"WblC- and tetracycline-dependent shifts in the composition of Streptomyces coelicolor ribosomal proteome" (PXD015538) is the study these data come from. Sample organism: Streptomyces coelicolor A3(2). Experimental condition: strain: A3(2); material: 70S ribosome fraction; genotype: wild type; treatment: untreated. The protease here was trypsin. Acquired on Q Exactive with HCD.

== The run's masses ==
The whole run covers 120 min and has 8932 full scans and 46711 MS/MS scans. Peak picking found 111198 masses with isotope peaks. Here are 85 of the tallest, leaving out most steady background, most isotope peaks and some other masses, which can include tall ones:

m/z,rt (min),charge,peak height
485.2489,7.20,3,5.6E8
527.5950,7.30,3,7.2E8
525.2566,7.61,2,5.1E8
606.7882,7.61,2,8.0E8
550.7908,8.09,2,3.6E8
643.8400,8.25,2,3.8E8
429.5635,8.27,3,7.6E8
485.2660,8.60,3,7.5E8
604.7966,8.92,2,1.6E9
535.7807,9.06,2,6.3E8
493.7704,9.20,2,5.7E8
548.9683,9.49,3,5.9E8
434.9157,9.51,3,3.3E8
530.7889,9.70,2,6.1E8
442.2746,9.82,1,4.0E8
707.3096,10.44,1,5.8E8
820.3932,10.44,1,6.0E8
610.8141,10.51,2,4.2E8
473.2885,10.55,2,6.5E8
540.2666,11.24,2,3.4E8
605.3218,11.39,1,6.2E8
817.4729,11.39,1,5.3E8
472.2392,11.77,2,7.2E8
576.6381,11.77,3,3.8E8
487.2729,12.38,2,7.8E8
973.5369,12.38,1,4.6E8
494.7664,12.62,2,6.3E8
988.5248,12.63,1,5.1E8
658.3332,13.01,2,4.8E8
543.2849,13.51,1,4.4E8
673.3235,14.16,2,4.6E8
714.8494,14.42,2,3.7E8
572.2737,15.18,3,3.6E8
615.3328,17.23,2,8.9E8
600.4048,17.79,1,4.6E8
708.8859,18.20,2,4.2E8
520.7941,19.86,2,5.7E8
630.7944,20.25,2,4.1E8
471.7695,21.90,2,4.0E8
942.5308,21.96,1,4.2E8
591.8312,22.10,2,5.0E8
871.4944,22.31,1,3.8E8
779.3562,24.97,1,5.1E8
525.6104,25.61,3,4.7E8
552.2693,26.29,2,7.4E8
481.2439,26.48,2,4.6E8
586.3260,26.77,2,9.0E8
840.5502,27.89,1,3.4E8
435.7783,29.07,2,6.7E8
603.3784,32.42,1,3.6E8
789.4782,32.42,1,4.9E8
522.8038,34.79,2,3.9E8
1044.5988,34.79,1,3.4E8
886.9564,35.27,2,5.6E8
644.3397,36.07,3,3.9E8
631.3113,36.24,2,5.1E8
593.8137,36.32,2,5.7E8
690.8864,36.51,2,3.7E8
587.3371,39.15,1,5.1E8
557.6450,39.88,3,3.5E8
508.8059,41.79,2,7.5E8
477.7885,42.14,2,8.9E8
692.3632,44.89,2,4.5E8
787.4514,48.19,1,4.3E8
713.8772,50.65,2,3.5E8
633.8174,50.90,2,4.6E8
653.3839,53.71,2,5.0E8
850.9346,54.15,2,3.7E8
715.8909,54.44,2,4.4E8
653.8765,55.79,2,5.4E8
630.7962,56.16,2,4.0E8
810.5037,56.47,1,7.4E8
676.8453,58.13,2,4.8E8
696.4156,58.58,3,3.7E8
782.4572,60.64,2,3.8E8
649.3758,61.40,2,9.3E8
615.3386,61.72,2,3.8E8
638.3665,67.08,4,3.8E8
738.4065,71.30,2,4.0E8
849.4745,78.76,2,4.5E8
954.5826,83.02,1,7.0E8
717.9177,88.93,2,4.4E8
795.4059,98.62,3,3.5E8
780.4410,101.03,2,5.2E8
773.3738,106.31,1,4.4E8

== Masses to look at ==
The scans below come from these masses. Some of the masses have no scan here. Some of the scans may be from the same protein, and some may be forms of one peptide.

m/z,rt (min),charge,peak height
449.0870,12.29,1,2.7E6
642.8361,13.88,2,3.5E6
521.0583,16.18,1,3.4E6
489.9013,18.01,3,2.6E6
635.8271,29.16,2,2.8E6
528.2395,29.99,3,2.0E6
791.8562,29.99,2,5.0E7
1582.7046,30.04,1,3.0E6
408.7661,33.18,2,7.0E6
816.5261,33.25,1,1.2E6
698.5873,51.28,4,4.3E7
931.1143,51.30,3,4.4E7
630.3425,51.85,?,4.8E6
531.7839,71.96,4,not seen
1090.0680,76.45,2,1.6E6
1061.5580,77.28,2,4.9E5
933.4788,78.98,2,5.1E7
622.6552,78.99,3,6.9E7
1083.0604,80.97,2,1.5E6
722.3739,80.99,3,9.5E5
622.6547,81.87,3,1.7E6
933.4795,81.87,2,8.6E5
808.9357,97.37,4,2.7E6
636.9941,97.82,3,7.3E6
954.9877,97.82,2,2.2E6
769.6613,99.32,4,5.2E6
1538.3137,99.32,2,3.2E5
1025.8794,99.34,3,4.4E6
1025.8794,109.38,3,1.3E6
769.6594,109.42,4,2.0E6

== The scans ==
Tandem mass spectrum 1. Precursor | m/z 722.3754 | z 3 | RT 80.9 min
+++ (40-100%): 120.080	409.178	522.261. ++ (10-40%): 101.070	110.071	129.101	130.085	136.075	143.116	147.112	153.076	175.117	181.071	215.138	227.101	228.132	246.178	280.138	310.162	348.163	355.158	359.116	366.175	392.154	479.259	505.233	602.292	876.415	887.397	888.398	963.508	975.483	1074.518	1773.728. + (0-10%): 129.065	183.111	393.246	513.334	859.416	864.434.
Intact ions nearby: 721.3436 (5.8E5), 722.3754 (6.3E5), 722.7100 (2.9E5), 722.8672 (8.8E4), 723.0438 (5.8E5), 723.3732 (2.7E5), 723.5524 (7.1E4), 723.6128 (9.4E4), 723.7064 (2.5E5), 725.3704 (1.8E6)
Call: (+43.01)-HVEIPEQVVQVNDEIFVK (confidence 90%)
Annotated peaks: {"101.07": "imm(Q)", "110.07": "imm(H)", "120.08": "imm(F)", "129.10": "y1-H2O", "130.09": "y1-NH3", "147.11": "y1", "153.08": "a1", "181.07": "b1", "227.10": "int PE", "228.13": "int QV", "246.18": "y2", "280.14": "b2", "310.16": "b5²⁺", "355.16": "int PEQ", "359.12": "int NDE", "393.25": "y3", "409.18": "b3", "522.26": "b4", "864.43": "y7", "876.42": "b7", "963.51": "y8", "975.48": "b8"}

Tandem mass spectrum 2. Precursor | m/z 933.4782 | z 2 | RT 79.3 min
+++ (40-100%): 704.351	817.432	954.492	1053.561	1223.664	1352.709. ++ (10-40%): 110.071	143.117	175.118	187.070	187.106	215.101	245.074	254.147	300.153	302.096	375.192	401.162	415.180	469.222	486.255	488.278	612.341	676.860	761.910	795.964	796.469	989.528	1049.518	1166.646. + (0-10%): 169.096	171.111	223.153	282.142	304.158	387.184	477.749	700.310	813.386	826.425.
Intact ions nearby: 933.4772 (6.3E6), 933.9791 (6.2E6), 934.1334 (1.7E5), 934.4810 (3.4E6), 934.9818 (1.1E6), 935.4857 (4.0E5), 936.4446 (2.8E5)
Call: VDEGIEGLVHISELAER (confidence 99%)
Annotated peaks: {"110.07": "imm(H)", "143.12": "int GI-CO", "171.11": "int GI", "175.12": "y1", "187.07": "int EG", "187.11": "a2", "215.10": "b2", "245.07": "int DE", "282.14": "int EGI-H2O", "300.15": "int EGI", "302.10": "int DEG", "304.16": "y2", "375.19": "y3", "401.16": "b4", "415.18": "int DEGI", "477.75": "y8²⁺", "488.28": "y4", "612.34": "y11²⁺", "676.86": "y12²⁺", "700.31": "b7", "704.35": "y6", "761.91": "y14²⁺", "813.39": "b8", "817.43": "y7", "826.43": "y15²⁺", "954.49": "y8", "1049.52": "b10", "1053.56": "y9", "1166.65": "y10", "1223.66": "y11", "1352.71": "y12"}

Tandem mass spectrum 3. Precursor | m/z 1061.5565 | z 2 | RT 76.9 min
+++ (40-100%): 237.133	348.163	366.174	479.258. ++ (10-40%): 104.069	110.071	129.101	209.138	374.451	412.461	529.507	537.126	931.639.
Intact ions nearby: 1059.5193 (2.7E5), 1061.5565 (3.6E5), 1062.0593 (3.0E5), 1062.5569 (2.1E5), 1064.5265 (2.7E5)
Against scan 1, this peptide measures about 43.01 Da lighter. Shifted by that mass: that scan's b2 to 237.13, b3 to 366.17, b4 to 479.26.
Call: HVEIPEQVVQVNDEIFVK (confidence 60%)
Annotated peaks: {"110.07": "imm(H)", "129.10": "y1-H2O", "209.14": "a2", "237.13": "b2", "348.16": "b3-H2O", "366.17": "b3", "479.26": "b4"}

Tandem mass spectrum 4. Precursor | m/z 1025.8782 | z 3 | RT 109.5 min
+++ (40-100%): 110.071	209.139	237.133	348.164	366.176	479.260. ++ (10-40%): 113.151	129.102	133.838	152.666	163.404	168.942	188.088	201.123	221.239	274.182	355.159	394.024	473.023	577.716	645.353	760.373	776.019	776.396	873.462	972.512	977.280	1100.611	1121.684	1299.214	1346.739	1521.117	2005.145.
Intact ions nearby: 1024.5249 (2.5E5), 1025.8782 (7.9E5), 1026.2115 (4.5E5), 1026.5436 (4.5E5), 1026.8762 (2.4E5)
Call: HVEIPEQVVQVNDEIFVKVIDIDLER (confidence 90%)
Annotated peaks: {"110.07": "imm(H)", "209.14": "a2", "237.13": "b2", "348.16": "b3-H2O", "355.16": "int PEQ", "366.18": "b3", "479.26": "b4", "645.35": "y5", "760.37": "y6", "873.46": "y7", "972.51": "y8", "1100.61": "y9", "1346.74": "y23-H2O²⁺"}

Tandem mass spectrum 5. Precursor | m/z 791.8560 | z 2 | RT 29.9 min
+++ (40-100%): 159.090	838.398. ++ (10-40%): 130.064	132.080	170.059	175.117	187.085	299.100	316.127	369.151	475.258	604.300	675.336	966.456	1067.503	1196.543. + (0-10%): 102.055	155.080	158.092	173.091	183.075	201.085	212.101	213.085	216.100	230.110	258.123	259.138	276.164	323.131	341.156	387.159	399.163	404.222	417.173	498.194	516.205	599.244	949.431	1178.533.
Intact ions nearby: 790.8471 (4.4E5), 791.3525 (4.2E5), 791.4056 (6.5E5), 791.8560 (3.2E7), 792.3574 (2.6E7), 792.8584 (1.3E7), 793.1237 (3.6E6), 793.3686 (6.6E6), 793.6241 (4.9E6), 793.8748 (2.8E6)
Call: EAWETQYAEAQTR (confidence 99%)
Annotated peaks: {"102.06": "a1", "158.09": "y1-NH3", "159.09": "imm(W)", "173.09": "a2", "175.12": "y1", "183.08": "b2-H2O", "201.09": "b2", "212.10": "int TQ-H2O", "230.11": "int TQ", "258.12": "int AW", "259.14": "y2-NH3", "276.16": "y2", "316.13": "int WE", "369.15": "b3-H2O", "387.16": "b3", "399.16": "int WET-H2O", "404.22": "y3", "417.17": "int WET", "475.26": "y4", "498.19": "b4-H2O", "516.21": "b4", "599.24": "b5-H2O", "604.30": "y5", "675.34": "y6", "838.40": "y7", "949.43": "y8-NH3", "966.46": "y8", "1067.50": "y9", "1178.53": "y10-H2O", "1196.54": "y10"}

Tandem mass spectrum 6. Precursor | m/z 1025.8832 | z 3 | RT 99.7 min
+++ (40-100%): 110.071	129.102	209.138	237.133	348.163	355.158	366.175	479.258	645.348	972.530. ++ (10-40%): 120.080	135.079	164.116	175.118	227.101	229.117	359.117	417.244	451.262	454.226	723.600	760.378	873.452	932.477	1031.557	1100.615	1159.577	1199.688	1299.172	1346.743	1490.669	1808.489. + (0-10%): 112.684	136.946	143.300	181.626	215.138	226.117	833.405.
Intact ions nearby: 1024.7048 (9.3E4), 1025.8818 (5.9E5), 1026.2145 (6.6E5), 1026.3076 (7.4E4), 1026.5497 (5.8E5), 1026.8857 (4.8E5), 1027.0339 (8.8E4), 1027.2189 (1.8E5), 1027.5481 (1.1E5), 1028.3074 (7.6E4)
Same precursor as scan 4, but 10 min earlier. Recurring here: scan 4's b2, b3, b4, y5, y6, y7, y8 and y9.
Call: HVEIPEQVVQVNDEIFVKVIDIDLER (confidence 99%)
Annotated peaks: {"110.07": "imm(H)", "120.08": "imm(F)", "175.12": "y1", "209.14": "a2", "227.10": "int PE", "229.12": "int VE", "237.13": "b2", "348.16": "b3-H2O", "355.16": "int PEQ", "359.12": "int NDE", "366.18": "b3", "417.24": "y3", "451.26": "a4", "454.23": "int PEQV", "479.26": "b4", "645.35": "y5", "760.38": "y6", "833.41": "b7", "873.45": "y7", "932.48": "b8", "972.53": "y8", "1031.56": "b9", "1100.62": "y9", "1199.69": "y10", "1299.17": "y22²⁺", "1346.74": "y11"}

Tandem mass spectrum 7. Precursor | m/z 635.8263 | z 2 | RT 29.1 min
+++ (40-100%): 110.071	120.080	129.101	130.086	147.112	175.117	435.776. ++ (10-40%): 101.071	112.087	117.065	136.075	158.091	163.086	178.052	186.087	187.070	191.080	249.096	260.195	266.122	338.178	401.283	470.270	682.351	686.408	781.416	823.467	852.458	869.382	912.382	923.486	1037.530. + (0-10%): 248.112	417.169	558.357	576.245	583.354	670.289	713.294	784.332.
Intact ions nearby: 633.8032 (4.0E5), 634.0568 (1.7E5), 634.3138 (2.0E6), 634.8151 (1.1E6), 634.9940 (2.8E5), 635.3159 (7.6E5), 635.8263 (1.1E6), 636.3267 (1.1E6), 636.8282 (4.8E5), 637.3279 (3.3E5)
Call: (+43.01)-FEQHQAQVIK (confidence 85%)
Annotated peaks: {"101.07": "imm(Q)", "110.07": "imm(H)", "120.08": "imm(F)", "129.10": "y1-H2O", "130.09": "y1-NH3", "147.11": "y1", "163.09": "a1", "191.08": "b1", "260.20": "y2", "558.36": "y5", "686.41": "y6", "713.29": "b5", "784.33": "b6", "823.47": "y7", "912.38": "b7"}

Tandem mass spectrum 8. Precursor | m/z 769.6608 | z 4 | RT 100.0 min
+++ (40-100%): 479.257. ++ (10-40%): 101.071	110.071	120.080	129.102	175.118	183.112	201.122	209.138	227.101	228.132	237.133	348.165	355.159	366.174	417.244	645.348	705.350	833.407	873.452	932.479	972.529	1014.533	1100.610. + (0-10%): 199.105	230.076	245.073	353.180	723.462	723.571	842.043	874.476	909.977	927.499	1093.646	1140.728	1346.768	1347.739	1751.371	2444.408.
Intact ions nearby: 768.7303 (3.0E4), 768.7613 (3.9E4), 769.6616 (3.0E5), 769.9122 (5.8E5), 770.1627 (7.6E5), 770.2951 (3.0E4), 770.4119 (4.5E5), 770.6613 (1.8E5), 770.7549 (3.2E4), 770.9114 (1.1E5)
Same neutral mass as scan 4, at another charge, but 10 min earlier. Recurring here: that scan's b2, b3, b4, y5, y7, y8 and y9.
Call: HVEIPEQVVQVNDEIFVKVIDIDLER (confidence 99%)
Annotated peaks: {"101.07": "imm(Q)", "110.07": "imm(H)", "120.08": "imm(F)", "175.12": "y1", "199.11": "int PE-CO", "209.14": "a2", "227.10": "int PE", "228.13": "int QV", "230.08": "int ND", "237.13": "b2", "245.07": "int DE", "348.17": "b3-H2O", "353.18": "b6²⁺", "355.16": "int PEQ", "366.17": "b3", "417.24": "y3", "479.26": "b4", "645.35": "y5", "705.35": "b6", "833.41": "b7", "873.45": "y7", "932.48": "b8", "972.53": "y8", "1100.61": "y9", "1346.77": "y11"}

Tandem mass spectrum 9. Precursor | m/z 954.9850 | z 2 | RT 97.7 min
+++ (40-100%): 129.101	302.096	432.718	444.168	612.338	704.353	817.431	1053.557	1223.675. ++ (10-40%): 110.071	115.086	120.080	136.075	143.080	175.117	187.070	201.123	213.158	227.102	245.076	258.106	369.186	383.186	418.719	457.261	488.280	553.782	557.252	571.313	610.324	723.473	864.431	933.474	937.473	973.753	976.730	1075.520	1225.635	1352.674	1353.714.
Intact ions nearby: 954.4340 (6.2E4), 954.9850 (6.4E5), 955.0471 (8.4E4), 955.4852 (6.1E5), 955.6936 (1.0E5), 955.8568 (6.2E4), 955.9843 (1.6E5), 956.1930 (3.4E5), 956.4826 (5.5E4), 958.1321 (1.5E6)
Against scan 2, this peptide measures about 43.01 Da heavier. Recurring here: scan 2's y1, y4, y6, y7, y9, y11 and y11²⁺. Shifted by that mass: scan 2's b4 to 444.17.
Call: (+43.01)-VDEGIEGLVHISELAER (confidence 85%)
Annotated peaks: {"110.07": "imm(H)", "115.09": "a1", "143.08": "b1", "175.12": "y1", "187.07": "int EG", "201.12": "int IS", "213.16": "int LV", "245.08": "int DE", "258.11": "b2", "302.10": "int DEG", "444.17": "b4", "488.28": "y4", "557.25": "b5", "612.34": "y11²⁺", "704.35": "y6", "817.43": "y7", "1053.56": "y9", "1223.68": "y11"}

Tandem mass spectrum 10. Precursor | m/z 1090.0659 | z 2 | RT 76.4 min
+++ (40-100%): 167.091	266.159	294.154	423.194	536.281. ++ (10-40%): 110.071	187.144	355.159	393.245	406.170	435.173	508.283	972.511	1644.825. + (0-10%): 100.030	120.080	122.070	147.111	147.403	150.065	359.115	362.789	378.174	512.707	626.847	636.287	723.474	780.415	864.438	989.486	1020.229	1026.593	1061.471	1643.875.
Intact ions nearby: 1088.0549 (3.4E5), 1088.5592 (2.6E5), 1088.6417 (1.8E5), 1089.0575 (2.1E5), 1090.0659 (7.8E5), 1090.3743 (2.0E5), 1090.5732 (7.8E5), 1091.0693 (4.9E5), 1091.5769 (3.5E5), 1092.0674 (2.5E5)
Call: (+57.02)-HVEIPEQVVQVNDEIFVK (confidence 20%) or H(+57.02)VEIPEQVVQVNDEIFVK (confidence 15%)
The peaks do not settle the modification site.
Annotated peaks for the leading candidate: {"110.07": "imm(H)", "120.08": "imm(F)", "147.11": "y1", "167.09": "a1", "266.16": "a2", "294.15": "b2", "355.16": "int PEQ", "359.12": "int NDE", "393.25": "y3", "423.19": "b3", "508.28": "a4", "536.28": "b4", "864.44": "y7", "989.49": "b8", "1643.88": "y14"}

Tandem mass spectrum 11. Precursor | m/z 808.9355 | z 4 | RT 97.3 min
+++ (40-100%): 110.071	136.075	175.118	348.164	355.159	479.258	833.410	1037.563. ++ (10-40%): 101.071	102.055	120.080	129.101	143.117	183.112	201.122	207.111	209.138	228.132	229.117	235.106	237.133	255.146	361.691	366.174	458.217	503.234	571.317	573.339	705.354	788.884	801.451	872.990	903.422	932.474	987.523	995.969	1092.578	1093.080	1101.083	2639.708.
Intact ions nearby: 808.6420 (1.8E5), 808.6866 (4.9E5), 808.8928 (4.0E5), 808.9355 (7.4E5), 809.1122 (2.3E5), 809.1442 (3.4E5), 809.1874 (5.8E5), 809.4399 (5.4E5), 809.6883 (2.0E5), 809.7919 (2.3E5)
Call: HVEIPEQVVQVNDEIFVKVIDIDLERR with an M+1 precursor (confidence 90%)
Annotated peaks: {"101.07": "imm(Q)", "102.06": "imm(E)", "110.07": "imm(H)", "120.08": "imm(F)", "175.12": "y1", "201.12": "int VE-CO", "209.14": "a2", "228.13": "int QV", "229.12": "int VE", "237.13": "b2", "348.16": "b3-H2O", "355.16": "int PEQ", "366.17": "b3", "479.26": "b4", "573.34": "y4", "705.35": "b6", "801.45": "y6", "833.41": "b7", "872.99": "y14²⁺", "932.47": "b8", "987.52": "y16²⁺", "1092.58": "y18-NH3²⁺", "1093.08": "b19-H2O²⁺", "1101.08": "y18²⁺"}

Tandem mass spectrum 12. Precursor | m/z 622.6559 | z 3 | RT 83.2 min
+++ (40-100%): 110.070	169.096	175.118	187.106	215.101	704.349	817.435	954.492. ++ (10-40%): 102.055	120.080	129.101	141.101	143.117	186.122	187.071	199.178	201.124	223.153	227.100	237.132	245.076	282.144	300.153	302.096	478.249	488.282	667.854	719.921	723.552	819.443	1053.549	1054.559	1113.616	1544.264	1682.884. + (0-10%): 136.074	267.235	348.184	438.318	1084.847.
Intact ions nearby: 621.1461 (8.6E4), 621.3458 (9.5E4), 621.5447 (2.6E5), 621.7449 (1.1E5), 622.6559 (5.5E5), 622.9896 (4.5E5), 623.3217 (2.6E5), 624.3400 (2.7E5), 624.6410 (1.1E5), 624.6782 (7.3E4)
Same neutral mass as scan 2, at another charge, but 4 min later. The peaks in common include that scan's b2, y1, y4, y6, y7 and y8.
Call: VDEGIEGLVHISELAER (confidence 90%)
Annotated peaks: {"102.06": "imm(E)", "110.07": "imm(H)", "175.12": "y1", "187.07": "int EG", "187.11": "a2", "201.12": "int IS", "215.10": "b2", "237.13": "int VH", "245.08": "int DE", "282.14": "int EGI-H2O", "300.15": "int EGI", "302.10": "int DEG", "488.28": "y4", "667.85": "y12-H2O²⁺", "704.35": "y6", "817.44": "y7", "954.49": "y8"}

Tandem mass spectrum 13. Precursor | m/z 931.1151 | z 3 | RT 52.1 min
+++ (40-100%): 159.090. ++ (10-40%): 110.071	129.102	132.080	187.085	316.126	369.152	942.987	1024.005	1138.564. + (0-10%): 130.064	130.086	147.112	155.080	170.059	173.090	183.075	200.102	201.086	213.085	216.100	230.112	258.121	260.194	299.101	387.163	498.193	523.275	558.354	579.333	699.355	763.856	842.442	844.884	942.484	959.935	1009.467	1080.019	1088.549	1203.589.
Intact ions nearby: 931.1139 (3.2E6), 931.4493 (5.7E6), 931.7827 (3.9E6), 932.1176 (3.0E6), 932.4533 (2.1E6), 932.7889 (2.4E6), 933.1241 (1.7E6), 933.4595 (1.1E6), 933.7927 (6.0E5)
Against scan 7, this peptide measures about 1520.69 Da heavier. Shared peaks include scan 7's y1, y2 and y5.
Call: EAWETQYAEAQTRFEQHQAQVIK (confidence 90%)
Annotated peaks: {"110.07": "imm(H)", "129.10": "y1-H2O", "130.09": "y1-NH3", "147.11": "y1", "159.09": "imm(W)", "173.09": "a2", "183.08": "b2-H2O", "200.10": "int AQ", "201.09": "b2", "230.11": "int TQ", "258.12": "int AW", "260.19": "y2", "316.13": "int WE", "369.15": "b3-H2O", "387.16": "b3", "498.19": "b4-H2O", "558.35": "y5", "842.44": "y14²⁺", "942.48": "y16²⁺", "942.99": "y16²⁺+i", "1024.01": "y17²⁺", "1138.56": "y19²⁺"}

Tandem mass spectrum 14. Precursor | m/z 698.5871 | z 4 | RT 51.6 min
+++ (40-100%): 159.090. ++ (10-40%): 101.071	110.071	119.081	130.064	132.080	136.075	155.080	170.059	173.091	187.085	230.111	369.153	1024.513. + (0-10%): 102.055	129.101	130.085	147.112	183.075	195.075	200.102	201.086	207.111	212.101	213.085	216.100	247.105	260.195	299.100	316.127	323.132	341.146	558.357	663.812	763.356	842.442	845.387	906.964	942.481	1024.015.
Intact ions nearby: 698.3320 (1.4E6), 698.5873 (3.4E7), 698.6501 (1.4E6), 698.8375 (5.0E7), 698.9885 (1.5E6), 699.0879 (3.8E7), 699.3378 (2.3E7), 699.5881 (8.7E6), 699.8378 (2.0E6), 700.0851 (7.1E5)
Same neutral mass as scan 13, in a different charge state and at about the same time. Recurring here: that scan's b2, y1, y2, y5, y14²⁺, y16²⁺ and y17²⁺.
Call: EAWETQYAEAQTRFEQHQAQVIK (confidence 90%)
Annotated peaks: {"101.07": "imm(Q)", "102.06": "a1", "110.07": "imm(H)", "129.10": "y1-H2O", "130.09": "y1-NH3", "136.08": "imm(Y)", "147.11": "y1", "159.09": "imm(W)", "173.09": "a2", "183.08": "b2-H2O", "200.10": "int AQ", "201.09": "b2", "212.10": "int TQ-H2O", "230.11": "int TQ", "260.20": "y2", "316.13": "int WE", "369.15": "b3-H2O", "558.36": "y5", "842.44": "y14²⁺", "906.96": "y15²⁺", "942.48": "y16²⁺", "1024.02": "y17²⁺", "1024.51": "y17²⁺+i"}

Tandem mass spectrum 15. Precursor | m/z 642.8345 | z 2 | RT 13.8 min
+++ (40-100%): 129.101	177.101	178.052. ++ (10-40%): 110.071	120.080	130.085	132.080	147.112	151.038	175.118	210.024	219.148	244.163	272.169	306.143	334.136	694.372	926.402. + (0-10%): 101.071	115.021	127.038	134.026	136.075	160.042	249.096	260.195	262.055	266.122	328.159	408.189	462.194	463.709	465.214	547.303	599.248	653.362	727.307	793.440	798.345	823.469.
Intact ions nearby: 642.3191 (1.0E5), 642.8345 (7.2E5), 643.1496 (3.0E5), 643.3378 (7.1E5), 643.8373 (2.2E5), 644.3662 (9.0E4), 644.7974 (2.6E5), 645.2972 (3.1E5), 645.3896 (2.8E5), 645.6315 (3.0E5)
Against scan 7, this peptide measures about 14.02 Da heavier. Shared peaks include scan 7's y1, y2 and y7. Moved by the same mass: that scan's b5 to 727.31, b6 to 798.35, b7 to 926.40.
Call: (+57.02)-FEQHQAQVIK (confidence 65%) or FE(+57.02)QHQAQVIK (confidence 5%)
The peaks do not settle the modification site.
Annotated peaks for the leading candidate: {"101.07": "imm(Q)", "110.07": "imm(H)", "120.08": "imm(F)", "129.10": "y1-H2O", "130.09": "y1-NH3", "147.11": "y1", "177.10": "a1", "260.20": "y2", "306.14": "a2", "328.16": "int QAQ", "334.14": "b2", "462.19": "b3", "463.71": "b7²⁺", "465.21": "int QHQA", "599.25": "b4", "727.31": "b5", "798.35": "b6", "823.47": "y7", "926.40": "b7"}

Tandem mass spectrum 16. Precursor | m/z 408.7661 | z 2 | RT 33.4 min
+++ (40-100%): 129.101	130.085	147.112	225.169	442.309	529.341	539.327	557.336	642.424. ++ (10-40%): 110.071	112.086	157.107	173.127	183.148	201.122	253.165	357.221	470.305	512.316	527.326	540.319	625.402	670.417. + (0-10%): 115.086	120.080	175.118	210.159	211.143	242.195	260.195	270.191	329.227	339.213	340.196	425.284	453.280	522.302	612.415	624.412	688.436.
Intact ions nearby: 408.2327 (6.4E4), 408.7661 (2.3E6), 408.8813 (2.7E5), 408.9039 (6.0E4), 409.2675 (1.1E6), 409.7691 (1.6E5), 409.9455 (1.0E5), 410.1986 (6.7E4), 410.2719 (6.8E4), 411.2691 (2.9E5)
Call: RISLSLK (confidence 98%)
Annotated peaks: {"112.09": "imm(R-NH3)", "129.10": "y1-H2O", "130.09": "y1-NH3", "147.11": "y1", "173.13": "int IS-CO", "201.12": "int IS", "242.20": "a2", "253.17": "b2-NH3", "260.20": "y2", "270.19": "b2", "329.23": "a3", "339.21": "b3-H2O", "340.20": "b3-NH3", "357.22": "b3", "442.31": "a4", "453.28": "b4-NH3", "470.31": "b4", "529.34": "a5", "539.33": "b5-H2O", "557.34": "b5", "642.42": "a6", "670.42": "b6"}

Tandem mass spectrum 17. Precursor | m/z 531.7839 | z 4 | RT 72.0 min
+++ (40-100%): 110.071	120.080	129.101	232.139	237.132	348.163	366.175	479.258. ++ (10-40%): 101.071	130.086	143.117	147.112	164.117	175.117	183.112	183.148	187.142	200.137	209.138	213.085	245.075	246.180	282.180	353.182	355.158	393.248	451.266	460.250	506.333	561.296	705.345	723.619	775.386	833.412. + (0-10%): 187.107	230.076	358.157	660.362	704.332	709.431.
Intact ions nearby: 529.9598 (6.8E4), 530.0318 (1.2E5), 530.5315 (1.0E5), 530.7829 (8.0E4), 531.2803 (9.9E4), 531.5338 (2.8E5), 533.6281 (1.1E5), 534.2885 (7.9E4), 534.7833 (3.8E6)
Call: HVEIPEQVVQVNDEIFVK with an M+2 precursor (confidence 98%)
Annotated peaks: {"101.07": "imm(Q)", "110.07": "imm(H)", "120.08": "imm(F)", "129.10": "y1-H2O", "130.09": "y1-NH3", "147.11": "y1", "209.14": "a2", "230.08": "int ND", "237.13": "b2", "245.08": "int DE", "246.18": "y2", "348.16": "b3-H2O", "353.18": "b6²⁺", "355.16": "int PEQ", "358.16": "int DEI", "366.18": "b3", "393.25": "y3", "451.27": "a4", "479.26": "b4", "506.33": "y4", "705.35": "b6", "833.41": "b7"}

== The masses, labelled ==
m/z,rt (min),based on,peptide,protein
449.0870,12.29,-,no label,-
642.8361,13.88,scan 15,(+57.02)-FEQHQAQVIK (uncertain),"rpsA, if the peptide is right"
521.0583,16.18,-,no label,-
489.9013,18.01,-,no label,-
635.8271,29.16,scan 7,(+43.01)-FEQHQAQVIK,rpsA
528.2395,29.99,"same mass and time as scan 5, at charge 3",EAWETQYAEAQTR,rpsA
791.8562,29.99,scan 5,EAWETQYAEAQTR,rpsA
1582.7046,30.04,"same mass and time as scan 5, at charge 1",EAWETQYAEAQTR,rpsA
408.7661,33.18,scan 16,RISLSLK,rpsA
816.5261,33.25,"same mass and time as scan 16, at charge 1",RISLSLK,rpsA
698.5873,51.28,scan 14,EAWETQYAEAQTRFEQHQAQVIK,rpsA
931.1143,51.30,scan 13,EAWETQYAEAQTRFEQHQAQVIK,rpsA
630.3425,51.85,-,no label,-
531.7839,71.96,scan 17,HVEIPEQVVQVNDEIFVK with an M+2 precursor,rpsA
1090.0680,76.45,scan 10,(+57.02)-HVEIPEQVVQVNDEIFVK (only a guess),"rpsA, if the peptide is right"
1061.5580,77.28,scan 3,HVEIPEQVVQVNDEIFVK (uncertain),"rpsA, if the peptide is right"
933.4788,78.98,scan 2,VDEGIEGLVHISELAER,rpsA
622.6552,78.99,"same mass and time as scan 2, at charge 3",VDEGIEGLVHISELAER,rpsA
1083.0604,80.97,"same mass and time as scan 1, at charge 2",(+43.01)-HVEIPEQVVQVNDEIFVK,rpsA
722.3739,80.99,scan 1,(+43.01)-HVEIPEQVVQVNDEIFVK,rpsA
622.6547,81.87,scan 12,VDEGIEGLVHISELAER,rpsA
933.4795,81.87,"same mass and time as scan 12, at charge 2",VDEGIEGLVHISELAER,rpsA
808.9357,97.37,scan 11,HVEIPEQVVQVNDEIFVKVIDIDLERR with an M+1 precursor,rpsA
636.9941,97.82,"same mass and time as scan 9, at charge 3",(+43.01)-VDEGIEGLVHISELAER,rpsA
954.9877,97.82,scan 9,(+43.01)-VDEGIEGLVHISELAER,rpsA
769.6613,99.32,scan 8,HVEIPEQVVQVNDEIFVKVIDIDLER,rpsA
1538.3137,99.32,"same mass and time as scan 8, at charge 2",HVEIPEQVVQVNDEIFVKVIDIDLER,rpsA
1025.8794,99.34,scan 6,HVEIPEQVVQVNDEIFVKVIDIDLER,rpsA
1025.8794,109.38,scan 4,HVEIPEQVVQVNDEIFVKVIDIDLER,rpsA
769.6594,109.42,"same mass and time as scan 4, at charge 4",HVEIPEQVVQVNDEIFVKVIDIDLER,rpsA

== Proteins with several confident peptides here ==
- Scans 1, 2, 4, 5, 6, 7, 8, 9, 11, 12, 13, 14, 16 and 17: 8 peptides of Small ribosomal subunit protein bS1 (rpsA, Q9S2K5). These scans cover residues 316-366 and 420-442 of its 502 residues. Scans 3, 10 and 15 may belong here too.